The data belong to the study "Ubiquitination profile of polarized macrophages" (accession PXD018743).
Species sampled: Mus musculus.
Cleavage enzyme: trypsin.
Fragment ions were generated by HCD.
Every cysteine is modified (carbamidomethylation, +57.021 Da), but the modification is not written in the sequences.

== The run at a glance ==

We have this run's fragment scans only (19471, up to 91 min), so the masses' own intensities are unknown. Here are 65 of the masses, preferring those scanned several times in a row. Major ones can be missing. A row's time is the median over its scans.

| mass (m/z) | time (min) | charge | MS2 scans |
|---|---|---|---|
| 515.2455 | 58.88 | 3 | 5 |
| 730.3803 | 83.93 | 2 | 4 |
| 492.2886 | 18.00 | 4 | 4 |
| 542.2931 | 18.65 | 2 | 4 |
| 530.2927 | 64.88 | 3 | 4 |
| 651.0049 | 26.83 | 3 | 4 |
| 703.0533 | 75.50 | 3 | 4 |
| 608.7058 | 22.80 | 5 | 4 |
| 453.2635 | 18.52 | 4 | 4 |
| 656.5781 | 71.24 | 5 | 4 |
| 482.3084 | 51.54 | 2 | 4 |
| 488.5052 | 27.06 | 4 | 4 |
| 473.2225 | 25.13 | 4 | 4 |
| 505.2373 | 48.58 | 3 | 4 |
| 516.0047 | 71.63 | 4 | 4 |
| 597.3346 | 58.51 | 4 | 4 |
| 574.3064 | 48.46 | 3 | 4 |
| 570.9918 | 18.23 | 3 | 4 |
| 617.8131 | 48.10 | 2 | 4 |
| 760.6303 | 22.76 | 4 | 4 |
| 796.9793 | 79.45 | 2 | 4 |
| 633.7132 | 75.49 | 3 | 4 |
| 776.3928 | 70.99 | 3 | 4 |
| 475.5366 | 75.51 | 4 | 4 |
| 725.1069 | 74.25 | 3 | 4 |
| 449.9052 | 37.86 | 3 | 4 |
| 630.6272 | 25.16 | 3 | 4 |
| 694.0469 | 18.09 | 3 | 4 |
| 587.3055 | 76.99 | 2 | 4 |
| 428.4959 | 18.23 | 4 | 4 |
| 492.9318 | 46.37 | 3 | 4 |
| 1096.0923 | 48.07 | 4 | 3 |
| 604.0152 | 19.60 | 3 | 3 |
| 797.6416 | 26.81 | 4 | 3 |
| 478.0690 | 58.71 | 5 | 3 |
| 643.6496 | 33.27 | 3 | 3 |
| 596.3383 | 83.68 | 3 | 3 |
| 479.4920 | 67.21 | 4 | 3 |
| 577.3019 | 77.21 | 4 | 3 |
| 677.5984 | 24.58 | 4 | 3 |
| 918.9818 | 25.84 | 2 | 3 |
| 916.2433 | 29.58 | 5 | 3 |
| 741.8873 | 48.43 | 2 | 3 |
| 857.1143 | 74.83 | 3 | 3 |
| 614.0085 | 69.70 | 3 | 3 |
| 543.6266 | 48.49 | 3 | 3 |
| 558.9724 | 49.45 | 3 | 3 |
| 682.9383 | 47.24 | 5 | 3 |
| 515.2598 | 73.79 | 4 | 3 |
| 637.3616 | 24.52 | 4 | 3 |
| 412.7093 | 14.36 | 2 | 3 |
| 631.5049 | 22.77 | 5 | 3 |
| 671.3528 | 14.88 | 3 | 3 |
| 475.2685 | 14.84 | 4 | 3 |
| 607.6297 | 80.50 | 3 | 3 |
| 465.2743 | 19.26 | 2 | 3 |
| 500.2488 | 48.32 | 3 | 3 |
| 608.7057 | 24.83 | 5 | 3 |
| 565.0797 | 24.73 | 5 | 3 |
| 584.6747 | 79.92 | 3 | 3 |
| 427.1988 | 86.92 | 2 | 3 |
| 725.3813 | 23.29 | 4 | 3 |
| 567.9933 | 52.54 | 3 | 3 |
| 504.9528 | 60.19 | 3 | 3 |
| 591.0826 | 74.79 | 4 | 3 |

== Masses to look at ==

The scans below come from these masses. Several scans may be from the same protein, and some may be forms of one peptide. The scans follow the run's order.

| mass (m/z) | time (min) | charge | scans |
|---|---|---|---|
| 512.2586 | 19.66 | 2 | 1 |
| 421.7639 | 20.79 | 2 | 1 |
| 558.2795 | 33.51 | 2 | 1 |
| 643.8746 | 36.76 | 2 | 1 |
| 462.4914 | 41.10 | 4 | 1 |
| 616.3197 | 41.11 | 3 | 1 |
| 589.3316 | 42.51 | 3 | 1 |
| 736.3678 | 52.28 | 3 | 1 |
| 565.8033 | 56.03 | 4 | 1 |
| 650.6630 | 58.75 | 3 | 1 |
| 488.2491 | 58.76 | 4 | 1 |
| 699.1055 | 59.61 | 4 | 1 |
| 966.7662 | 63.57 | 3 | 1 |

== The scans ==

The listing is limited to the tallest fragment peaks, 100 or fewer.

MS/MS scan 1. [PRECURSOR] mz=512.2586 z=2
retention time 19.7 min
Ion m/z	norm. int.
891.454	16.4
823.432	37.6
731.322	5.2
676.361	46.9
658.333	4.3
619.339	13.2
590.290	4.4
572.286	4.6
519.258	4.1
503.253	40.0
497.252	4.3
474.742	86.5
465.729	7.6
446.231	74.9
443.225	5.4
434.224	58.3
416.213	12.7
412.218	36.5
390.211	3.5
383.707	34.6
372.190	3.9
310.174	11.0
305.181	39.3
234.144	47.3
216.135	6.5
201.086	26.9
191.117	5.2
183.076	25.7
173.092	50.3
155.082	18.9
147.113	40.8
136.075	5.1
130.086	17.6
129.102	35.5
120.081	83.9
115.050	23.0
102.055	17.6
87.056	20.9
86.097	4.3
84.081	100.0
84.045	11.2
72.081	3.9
Peak labels:
mz,ion
84.045,E-H2O immonium
84.081,K-NH3 immonium
102.055,a_1
120.081,F immonium
129.102,y_1-H2O
130.086,y_1-NH3
147.113,y_1
173.092,a_2
183.076,b_2-H2O
201.086,b_2
216.135,y_2-H2O
234.144,y_2
305.181,y_3
372.190,int K[GG]E
390.211,int FK[GG]
412.218,y_6++
416.213,y_4-H2O
434.224,y_4
443.225,int K[GG]EA
503.253,precursor-H2O++
519.258,int FK[GG]E
572.286,b_4-H2O
590.290,b_4
676.361,y_5
823.432,y_6
ID: EAFK[GG]EASK
Probability: 99%
Protein: TraB domain-containing protein (Trabd, Q99JY4)

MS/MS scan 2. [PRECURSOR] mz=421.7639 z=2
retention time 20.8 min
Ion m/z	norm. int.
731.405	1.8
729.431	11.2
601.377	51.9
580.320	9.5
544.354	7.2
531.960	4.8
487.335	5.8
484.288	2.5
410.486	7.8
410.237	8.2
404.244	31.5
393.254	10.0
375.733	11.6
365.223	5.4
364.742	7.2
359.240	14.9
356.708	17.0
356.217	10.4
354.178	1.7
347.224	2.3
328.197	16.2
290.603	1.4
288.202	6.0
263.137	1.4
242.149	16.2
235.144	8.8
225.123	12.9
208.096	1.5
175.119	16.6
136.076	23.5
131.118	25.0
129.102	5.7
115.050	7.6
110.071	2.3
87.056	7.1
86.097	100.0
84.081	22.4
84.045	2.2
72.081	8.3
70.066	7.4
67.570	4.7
Peak labels:
mz,ion
86.097,L/I immonium
175.119,y_1
242.149,b_3
288.202,y_2
328.197,y_5-NH3++
356.708,y_6-NH3++
365.223,y_6++
601.377,y_4
729.431,y_6
ID: LGAAK[GG]LR
Probability: 25%
Protein: Tesmin (Tesmin, Q9WTJ6), if the peptide is right

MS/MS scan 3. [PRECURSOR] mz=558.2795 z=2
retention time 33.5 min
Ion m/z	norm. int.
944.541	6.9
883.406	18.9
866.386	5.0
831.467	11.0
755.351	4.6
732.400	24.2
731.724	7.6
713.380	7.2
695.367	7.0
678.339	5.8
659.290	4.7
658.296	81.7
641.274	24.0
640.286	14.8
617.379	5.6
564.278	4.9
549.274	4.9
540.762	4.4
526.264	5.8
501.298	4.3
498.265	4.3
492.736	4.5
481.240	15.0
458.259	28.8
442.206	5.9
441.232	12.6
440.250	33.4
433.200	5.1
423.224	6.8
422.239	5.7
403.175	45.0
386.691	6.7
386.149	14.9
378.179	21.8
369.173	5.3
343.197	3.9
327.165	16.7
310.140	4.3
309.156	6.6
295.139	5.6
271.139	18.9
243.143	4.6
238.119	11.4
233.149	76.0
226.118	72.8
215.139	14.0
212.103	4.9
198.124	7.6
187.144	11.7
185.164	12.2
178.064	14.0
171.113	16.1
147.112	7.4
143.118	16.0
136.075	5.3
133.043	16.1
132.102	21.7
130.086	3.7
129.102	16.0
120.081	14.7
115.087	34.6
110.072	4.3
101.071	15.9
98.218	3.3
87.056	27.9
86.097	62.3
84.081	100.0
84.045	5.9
Peak labels:
mz,ion
84.045,Q-NH3 immonium
86.097,L/I immonium
101.071,Q immonium
132.102,y_1
133.043,a_1
198.124,int PQ-CO
215.139,y_2-H2O
226.118,int PQ
233.149,y_2
309.156,int PQT-H2O
327.165,int PQT
343.197,y_3-H2O
369.173,b_6-H2O++
378.179,b_6++
386.149,b_2-NH3
403.175,b_2
433.200,b_7-H2O++
440.250,y_4-H2O
441.232,y_4-NH3
442.206,b_7++
458.259,y_4
481.240,int PSAPQ
492.736,b_8++
498.265,int K[GG]PSA
549.274,precursor-H2O++
640.286,b_5-H2O
641.274,b_5-NH3
658.296,b_5
695.367,y_7-H2O
713.380,y_7
755.351,b_6
866.386,b_7-NH3
883.406,b_7
ID: CK[GG]PSAPQTL
Probability: 98%
Protein: Protein THEMIS2 (Themis2, Q91YX0)

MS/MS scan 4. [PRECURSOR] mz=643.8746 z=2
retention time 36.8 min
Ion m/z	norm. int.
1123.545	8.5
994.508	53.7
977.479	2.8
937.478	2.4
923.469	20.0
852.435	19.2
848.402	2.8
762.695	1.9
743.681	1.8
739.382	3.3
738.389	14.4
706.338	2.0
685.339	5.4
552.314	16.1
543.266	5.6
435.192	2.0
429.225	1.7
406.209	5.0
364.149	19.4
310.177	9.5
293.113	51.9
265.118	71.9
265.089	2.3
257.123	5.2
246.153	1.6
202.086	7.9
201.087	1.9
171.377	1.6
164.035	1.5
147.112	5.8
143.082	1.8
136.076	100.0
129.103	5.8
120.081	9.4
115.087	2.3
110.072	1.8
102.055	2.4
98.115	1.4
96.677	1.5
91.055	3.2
Peak labels: nothing assigned
ID: unknown

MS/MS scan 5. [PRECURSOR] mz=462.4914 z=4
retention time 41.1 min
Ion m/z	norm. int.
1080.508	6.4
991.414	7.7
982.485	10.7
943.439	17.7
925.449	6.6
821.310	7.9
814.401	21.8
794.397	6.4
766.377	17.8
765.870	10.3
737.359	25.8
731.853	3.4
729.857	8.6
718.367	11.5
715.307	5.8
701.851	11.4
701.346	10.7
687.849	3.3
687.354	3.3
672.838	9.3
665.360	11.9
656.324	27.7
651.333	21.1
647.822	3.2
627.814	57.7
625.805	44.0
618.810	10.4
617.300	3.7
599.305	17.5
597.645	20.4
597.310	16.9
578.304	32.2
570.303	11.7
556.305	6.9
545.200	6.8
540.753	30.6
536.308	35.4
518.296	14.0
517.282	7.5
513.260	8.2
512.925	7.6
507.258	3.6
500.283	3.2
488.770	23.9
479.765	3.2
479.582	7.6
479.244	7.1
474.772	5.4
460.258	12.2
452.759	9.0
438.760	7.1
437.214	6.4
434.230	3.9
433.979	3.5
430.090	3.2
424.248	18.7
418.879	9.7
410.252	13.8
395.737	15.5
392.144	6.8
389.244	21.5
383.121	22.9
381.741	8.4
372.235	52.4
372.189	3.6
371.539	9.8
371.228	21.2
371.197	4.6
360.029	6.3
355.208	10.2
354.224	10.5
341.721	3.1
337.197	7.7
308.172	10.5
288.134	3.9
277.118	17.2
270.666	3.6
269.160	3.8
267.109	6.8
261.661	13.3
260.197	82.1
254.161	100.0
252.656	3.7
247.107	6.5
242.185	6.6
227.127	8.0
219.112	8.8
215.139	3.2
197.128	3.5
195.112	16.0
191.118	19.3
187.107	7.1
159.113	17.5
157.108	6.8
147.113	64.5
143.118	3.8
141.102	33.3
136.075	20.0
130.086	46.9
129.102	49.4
Peak labels:
mz,ion
129.102,y_1-H2O
130.086,y_1-NH3
136.075,Y immonium
147.113,y_1
242.185,y_2-H2O
254.161,b_2
260.197,y_2
267.109,int HE
277.118,int FE
308.172,int GIH
337.197,b_3-H2O
355.208,b_3
371.228,y_3-H2O
392.144,int DFE
437.214,int GIHE
452.759,b_7++
517.282,b_8++
518.296,y_4-H2O
536.308,y_4
540.753,y_8++
545.200,int HEYD
625.805,y_10++
651.333,y_5
656.324,b_10++
729.857,b_11++
814.401,y_6
943.439,y_7
1080.508,y_8
ID: RPTK[GG]GIHEYDFEIK
Probability: 99%
Protein: Guanine nucleotide-binding protein subunit alpha-13 (Gna13, P27601)

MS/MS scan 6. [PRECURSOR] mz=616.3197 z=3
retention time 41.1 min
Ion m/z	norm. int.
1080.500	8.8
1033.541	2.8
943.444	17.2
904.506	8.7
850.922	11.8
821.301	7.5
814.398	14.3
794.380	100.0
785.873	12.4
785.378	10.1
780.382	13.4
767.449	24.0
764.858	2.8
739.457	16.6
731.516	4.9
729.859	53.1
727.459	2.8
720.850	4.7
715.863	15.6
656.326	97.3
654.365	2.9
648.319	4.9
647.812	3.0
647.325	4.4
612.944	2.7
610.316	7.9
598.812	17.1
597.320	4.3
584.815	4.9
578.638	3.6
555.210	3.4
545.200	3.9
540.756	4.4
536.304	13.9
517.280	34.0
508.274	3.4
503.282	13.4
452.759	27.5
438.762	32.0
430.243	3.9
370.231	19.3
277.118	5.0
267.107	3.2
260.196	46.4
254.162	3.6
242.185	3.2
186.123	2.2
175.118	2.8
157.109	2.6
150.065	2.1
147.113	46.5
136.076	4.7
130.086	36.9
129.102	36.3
The same neutral mass as scan 5, in a different charge state and at about the same time. The peaks in common include that scan's b_11++, y_1, y_2, y_4, y_6, y_7, y_8 and y_8++.
Peak labels:
mz,ion
129.102,y_1-H2O
130.086,y_1-NH3
136.076,Y immonium
147.113,y_1
242.185,y_2-H2O
254.162,b_2
260.196,y_2
267.107,int HE
277.118,int FE
452.759,b_7++
508.274,b_8-H2O++
517.280,b_8++
536.304,y_4
540.756,y_8++
545.200,int HEYD
555.210,int EYDF
598.812,b_9++
610.316,precursor-H2O+++
647.325,b_10-H2O++
647.812,b_10-NH3++
654.365,b_5
656.326,b_10++
720.850,b_11-H2O++
729.859,b_11++
739.457,a_6
767.449,b_6
785.378,b_12-H2O++
785.873,b_12-NH3++
794.380,b_12++
814.398,y_6
850.922,b_13++
904.506,b_7
943.444,y_7
1080.500,y_8
ID: RPTK[GG]GIHEYDFEIK
Probability: 99%
Protein: Guanine nucleotide-binding protein subunit alpha-13 (Gna13, P27601)

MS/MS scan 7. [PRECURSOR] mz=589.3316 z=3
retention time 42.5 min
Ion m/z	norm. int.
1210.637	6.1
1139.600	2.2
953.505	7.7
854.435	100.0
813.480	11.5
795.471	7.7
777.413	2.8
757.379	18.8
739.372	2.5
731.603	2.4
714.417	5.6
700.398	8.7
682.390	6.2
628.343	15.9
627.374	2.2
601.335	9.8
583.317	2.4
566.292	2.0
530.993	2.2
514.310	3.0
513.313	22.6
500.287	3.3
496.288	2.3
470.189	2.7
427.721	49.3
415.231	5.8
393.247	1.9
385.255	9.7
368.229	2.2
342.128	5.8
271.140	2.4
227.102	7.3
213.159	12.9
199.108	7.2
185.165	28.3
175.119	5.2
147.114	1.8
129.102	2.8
Peak labels:
mz,ion
175.119,y_1
185.165,a_2
199.108,int PE-CO
213.159,b_2
227.102,int PE
342.128,int PED
368.229,y_3-NH3
385.255,y_3
415.231,int TK[GG]A
427.721,y_7++
470.189,int PEDQ
496.288,y_4-NH3
513.313,y_4
583.317,precursor-H2O+++
627.374,b_5
628.343,y_5
714.417,b_6
739.372,y_6-H2O
757.379,y_6
777.413,y_13++
795.471,b_7-H2O
813.480,b_7
854.435,y_7
953.505,y_8
1139.600,y_10
1210.637,y_11
ID: IVTK[GG]ASVVPEDQPLR
Probability: 99%
Protein: Protein THEMIS2 (Themis2, Q91YX0)

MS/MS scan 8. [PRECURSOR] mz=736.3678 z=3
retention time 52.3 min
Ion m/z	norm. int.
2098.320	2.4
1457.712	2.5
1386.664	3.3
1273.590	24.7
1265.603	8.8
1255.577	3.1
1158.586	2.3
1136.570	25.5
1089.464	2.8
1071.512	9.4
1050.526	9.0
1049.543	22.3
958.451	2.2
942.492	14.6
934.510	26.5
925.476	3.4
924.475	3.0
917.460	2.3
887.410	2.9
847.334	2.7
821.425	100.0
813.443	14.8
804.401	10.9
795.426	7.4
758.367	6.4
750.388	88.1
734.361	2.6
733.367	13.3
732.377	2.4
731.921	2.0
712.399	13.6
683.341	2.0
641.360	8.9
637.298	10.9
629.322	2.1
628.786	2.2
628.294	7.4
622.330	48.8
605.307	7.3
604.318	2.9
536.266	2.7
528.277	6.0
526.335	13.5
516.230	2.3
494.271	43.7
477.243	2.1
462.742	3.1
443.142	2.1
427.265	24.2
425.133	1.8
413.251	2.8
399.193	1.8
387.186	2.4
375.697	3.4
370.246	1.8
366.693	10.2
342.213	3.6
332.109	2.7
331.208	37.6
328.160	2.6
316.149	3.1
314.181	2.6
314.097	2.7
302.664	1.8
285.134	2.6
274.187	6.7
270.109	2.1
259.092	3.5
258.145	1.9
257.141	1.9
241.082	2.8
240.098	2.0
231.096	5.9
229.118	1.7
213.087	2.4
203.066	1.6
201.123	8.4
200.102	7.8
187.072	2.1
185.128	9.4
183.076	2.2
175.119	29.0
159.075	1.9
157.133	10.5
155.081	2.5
Peak labels:
mz,ion
157.133,a_2
159.075,int DA-CO
175.119,y_1
185.128,b_2
187.072,int DA
200.102,int AQ
201.123,int DL-CO
203.066,int SD
213.087,int TE-H2O
229.118,int DL
231.096,int TE
241.082,int EE-H2O
259.092,int EE
274.187,y_2
314.097,int ESD-H2O
314.181,y_3-NH3
316.149,int SDL
328.160,int AQQ
331.208,y_3
332.109,int ESD
342.213,int K[GG]V
375.697,y_6++
387.186,int VDAT
413.251,int AK[GG]V
427.265,b_3
462.742,b_8-H2O++
477.243,y_4-NH3
494.271,y_4
526.335,b_4
528.277,int AK[GG]VD
536.266,b_9++
605.307,y_5-NH3
622.330,y_5
628.294,b_11-H2O++
628.786,b_11-NH3++
637.298,b_11++
641.360,b_5
712.399,b_6
733.367,y_6-NH3
750.388,y_6
804.401,y_7-NH3
813.443,b_7
821.425,y_7
924.475,b_8-H2O
925.476,b_8-H2O iso1
934.510,y_8
942.492,b_8
958.451,b_17-H2O++
1049.543,y_9
1136.570,y_10
1255.577,b_11-H2O
1265.603,y_11
1273.590,b_11
1386.664,b_12
1457.712,b_13
ID: LAK[GG]VDATEESDLAQQYGVR
Probability: 99%
Protein: Protein disulfide-isomerase (P4hb, P09103)

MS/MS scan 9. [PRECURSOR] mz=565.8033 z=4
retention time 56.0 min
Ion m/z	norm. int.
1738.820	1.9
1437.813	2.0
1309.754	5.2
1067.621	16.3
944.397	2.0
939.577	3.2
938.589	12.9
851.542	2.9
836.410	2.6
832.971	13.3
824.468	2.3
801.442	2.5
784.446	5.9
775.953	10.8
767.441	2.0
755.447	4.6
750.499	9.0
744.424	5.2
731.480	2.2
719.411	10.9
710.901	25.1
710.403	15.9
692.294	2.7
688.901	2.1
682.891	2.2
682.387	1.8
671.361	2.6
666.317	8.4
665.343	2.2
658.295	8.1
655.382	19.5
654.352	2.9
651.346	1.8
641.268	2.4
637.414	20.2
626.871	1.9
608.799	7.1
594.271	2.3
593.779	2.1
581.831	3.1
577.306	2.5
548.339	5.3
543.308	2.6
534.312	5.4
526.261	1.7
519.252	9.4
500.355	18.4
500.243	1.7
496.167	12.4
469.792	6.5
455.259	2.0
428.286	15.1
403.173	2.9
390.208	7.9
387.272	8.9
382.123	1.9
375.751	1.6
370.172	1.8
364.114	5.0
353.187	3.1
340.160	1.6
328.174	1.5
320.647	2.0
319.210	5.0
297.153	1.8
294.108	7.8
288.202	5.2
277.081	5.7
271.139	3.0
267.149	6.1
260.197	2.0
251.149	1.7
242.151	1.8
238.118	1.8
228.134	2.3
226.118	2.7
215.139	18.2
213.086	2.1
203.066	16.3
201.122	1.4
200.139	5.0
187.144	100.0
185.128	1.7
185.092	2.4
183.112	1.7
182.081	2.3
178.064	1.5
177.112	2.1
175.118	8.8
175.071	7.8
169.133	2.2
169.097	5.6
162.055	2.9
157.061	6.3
Peak labels:
mz,ion
260.197,y_2
320.647,b_5-H2O++
403.173,b_2
428.286,y_4
543.308,y_5
581.831,y_10++
608.799,b_10-H2O++
641.268,b_5-NH3
654.352,y_6-NH3
658.295,b_5
671.361,y_6
688.901,y_12++
744.424,y_13-NH3++
767.441,y_7-NH3
784.446,y_7
801.442,y_14++
ID: CK[GG]PSAPQTLHQILQDPALK isolated at M+1
Probability: 90%
Protein: Protein THEMIS2 (Themis2, Q91YX0)

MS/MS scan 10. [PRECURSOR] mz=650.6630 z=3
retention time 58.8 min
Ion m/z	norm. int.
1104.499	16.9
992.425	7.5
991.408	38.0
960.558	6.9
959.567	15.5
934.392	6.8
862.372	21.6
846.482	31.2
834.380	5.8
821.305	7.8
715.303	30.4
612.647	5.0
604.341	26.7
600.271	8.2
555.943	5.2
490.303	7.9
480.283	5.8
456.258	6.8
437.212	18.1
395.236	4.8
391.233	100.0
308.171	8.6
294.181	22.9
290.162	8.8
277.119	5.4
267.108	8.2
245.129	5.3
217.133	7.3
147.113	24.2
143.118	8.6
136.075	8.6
Peak labels:
mz,ion
136.075,Y immonium
143.118,a_2
147.113,y_1
217.133,int PF-CO
245.129,int PF
267.108,int HE
277.119,int FE
290.162,b_3-H2O
294.181,y_2
308.171,b_3
391.233,y_3
437.212,b_4
456.258,int K[GG]NV
480.283,y_7++
490.303,y_4
600.271,b_5
604.341,y_5
715.303,b_6
834.380,a_7
846.482,y_6
862.372,b_7
959.567,y_7
991.408,b_8
1104.499,b_9
ID: GIHEYDFEIK[GG]NVPFK
Probability: 99%
Protein: Guanine nucleotide-binding protein subunit alpha-13 (Gna13, P27601)

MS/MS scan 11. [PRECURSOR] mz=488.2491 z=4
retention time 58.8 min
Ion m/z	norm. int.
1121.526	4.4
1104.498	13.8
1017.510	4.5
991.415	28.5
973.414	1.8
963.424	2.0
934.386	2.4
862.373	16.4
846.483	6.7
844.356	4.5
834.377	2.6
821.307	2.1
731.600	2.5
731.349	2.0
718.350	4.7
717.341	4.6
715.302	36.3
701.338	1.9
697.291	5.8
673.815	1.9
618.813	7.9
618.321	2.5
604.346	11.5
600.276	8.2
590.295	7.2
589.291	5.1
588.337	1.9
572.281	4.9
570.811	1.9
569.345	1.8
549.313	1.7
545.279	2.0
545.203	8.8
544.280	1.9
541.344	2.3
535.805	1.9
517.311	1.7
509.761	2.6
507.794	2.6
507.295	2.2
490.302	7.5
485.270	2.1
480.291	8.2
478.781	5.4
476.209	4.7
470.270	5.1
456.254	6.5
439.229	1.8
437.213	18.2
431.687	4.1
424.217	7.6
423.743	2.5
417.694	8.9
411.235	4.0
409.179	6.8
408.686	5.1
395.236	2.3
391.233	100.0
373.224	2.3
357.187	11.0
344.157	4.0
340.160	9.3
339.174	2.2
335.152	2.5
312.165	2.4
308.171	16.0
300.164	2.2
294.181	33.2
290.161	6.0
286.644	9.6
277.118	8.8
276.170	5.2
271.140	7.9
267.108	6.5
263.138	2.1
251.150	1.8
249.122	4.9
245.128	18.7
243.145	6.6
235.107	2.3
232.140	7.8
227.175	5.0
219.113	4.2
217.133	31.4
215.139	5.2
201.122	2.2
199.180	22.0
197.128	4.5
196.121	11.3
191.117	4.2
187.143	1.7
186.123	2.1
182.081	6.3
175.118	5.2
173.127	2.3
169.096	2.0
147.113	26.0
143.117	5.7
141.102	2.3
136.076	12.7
Same neutral mass as scan 10, at another charge and at about the same time. The peaks in common include that scan's b_9, y_1, y_2, y_3, y_4, y_5, y_6 and y_7++.
Peak labels:
mz,ion
136.076,Y immonium
143.117,a_2
147.113,y_1
196.121,y_3++
197.128,int VP
217.133,int PF-CO
219.113,b_4++
245.128,int PF
249.122,int FE-CO
251.150,int IH
267.108,int HE
276.170,y_2-H2O
277.118,int FE
290.161,b_3-H2O
294.181,y_2
308.171,b_3
357.187,int K[GG]N
373.224,y_3-H2O
391.233,y_3
423.743,y_6++
431.687,b_7++
437.213,b_4
456.254,int K[GG]NV
470.270,int IK[GG]N
480.291,y_7++
485.270,int EIK[GG]
490.302,y_4
535.805,y_8-H2O++
572.281,a_5
600.276,b_5
604.346,y_5
673.815,b_10++
697.291,b_6-H2O
715.302,b_6
834.377,a_7
844.356,b_7-H2O
846.483,y_6
862.373,b_7
963.424,a_8
973.414,b_8-H2O
991.415,b_8
1104.498,b_9
ID: GIHEYDFEIK[GG]NVPFK
Probability: 99%
Protein: Guanine nucleotide-binding protein subunit alpha-13 (Gna13, P27601)

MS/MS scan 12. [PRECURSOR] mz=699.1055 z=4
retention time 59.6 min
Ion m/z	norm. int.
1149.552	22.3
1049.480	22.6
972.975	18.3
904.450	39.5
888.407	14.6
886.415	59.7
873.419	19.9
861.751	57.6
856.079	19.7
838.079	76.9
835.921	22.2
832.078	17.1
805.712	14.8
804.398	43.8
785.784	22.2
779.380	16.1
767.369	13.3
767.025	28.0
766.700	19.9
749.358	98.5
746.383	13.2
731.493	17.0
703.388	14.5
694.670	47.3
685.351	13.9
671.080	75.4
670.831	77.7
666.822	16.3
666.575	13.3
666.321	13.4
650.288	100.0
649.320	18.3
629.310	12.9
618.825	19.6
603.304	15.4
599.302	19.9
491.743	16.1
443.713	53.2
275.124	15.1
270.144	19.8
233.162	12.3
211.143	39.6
Peak labels:
mz,ion
211.143,b_2
270.144,int PAT
275.124,int HH
443.713,y_7++
599.302,int PATLTD
603.304,y_14+++
618.825,b_11++
650.288,y_5
670.831,y_22++++
671.080,y_22++++ iso1
694.670,y_16+++
749.358,y_6
766.700,y_18+++
779.380,y_12++
804.398,y_19+++
835.921,y_13++
838.079,y_20+++
861.751,y_21+++
886.415,y_7
904.450,y_14++
972.975,y_15++
1049.480,y_8
1149.552,y_18++
ID: LPATLTDHHHLLFTFYHVSCQQK
Probability: 99%
Protein: Dedicator of cytokinesis protein 7 (Dock7, Q8R1A4)

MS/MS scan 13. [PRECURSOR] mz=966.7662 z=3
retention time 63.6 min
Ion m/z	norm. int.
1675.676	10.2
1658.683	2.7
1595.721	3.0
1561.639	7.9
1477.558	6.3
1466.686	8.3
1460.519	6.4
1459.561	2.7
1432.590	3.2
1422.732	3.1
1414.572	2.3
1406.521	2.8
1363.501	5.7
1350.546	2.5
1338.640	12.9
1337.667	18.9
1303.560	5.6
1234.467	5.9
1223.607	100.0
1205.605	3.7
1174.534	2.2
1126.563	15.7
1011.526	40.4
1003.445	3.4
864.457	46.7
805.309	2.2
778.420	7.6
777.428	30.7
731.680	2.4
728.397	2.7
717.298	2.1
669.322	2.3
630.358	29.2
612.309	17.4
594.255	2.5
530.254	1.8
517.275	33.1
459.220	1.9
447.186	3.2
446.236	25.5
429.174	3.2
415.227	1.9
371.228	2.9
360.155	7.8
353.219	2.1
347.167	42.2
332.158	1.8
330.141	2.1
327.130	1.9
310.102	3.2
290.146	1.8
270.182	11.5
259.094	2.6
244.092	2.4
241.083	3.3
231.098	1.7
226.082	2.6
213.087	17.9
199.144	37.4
Peak labels:
mz,ion
199.144,b_2
213.087,int PD
226.082,int NE-H2O
231.098,int EE-CO
241.083,int EE-H2O
244.092,int NE
259.094,int EE
270.182,b_3
290.146,y_2
327.130,int NPD
330.141,y_3-NH3
347.167,y_3
353.219,b_4-H2O
360.155,int PDF
371.228,b_4
415.227,int ATK[GG]
446.236,y_4
447.186,int PDFS
459.220,int TK[GG]D
517.275,y_5
530.254,int ATK[GG]D
594.255,int PDFSF
612.309,y_11++
630.358,y_6
669.322,y_12++
728.397,b_6
777.428,y_7
864.457,y_8
1003.445,b_8
1011.526,y_9
1126.563,y_10
1174.534,b_10
1205.605,y_11-H2O
1223.607,y_11
1303.560,b_11
1337.667,y_12
1414.572,b_12-H2O
1432.590,b_12
1466.686,y_13
1561.639,b_13
1595.721,y_14
1658.683,b_14-NH3
1675.676,b_14
ID: VVATK[GG]DCDGNEEENPDFSFLAVGDR
Probability: 99%
Protein: Protein THEMIS2 (Themis2, Q91YX0)

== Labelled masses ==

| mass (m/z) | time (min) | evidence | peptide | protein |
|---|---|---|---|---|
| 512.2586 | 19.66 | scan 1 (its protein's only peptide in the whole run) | EAFK[GG]EASK | Trabd (rests on one peptide) |
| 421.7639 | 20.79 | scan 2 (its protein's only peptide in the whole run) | LGAAK[GG]LR (only a guess) | Tesmin, if the peptide is right (rests on one peptide) |
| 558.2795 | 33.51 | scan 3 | CK[GG]PSAPQTL | Themis2 |
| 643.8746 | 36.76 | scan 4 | not assigned | - |
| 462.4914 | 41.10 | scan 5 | RPTK[GG]GIHEYDFEIK | Gna13 |
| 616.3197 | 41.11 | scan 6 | RPTK[GG]GIHEYDFEIK | Gna13 |
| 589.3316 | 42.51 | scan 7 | IVTK[GG]ASVVPEDQPLR | Themis2 |
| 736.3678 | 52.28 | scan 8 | LAK[GG]VDATEESDLAQQYGVR | P4hb |
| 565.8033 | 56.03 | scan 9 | CK[GG]PSAPQTLHQILQDPALK isolated at M+1 | Themis2 |
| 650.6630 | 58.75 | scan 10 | GIHEYDFEIK[GG]NVPFK | Gna13 |
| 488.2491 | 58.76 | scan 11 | GIHEYDFEIK[GG]NVPFK | Gna13 |
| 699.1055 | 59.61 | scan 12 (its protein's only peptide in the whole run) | LPATLTDHHHLLFTFYHVSCQQK | Dock7 (rests on one peptide) |
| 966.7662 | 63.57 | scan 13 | VVATK[GG]DCDGNEEENPDFSFLAVGDR | Themis2 |

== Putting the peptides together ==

- Scans 3, 7, 9 and 13: 4 peptides of Protein THEMIS2 (Themis2, Q91YX0). These scans cover residues 117-131, 169-187 and 348-372 of its 663 residues.
- Scans 5, 6, 10 and 11: 2 peptides of Guanine nucleotide-binding protein subunit alpha-13 (Gna13, P27601). These scans cover residues 201-219 of its 377 residues.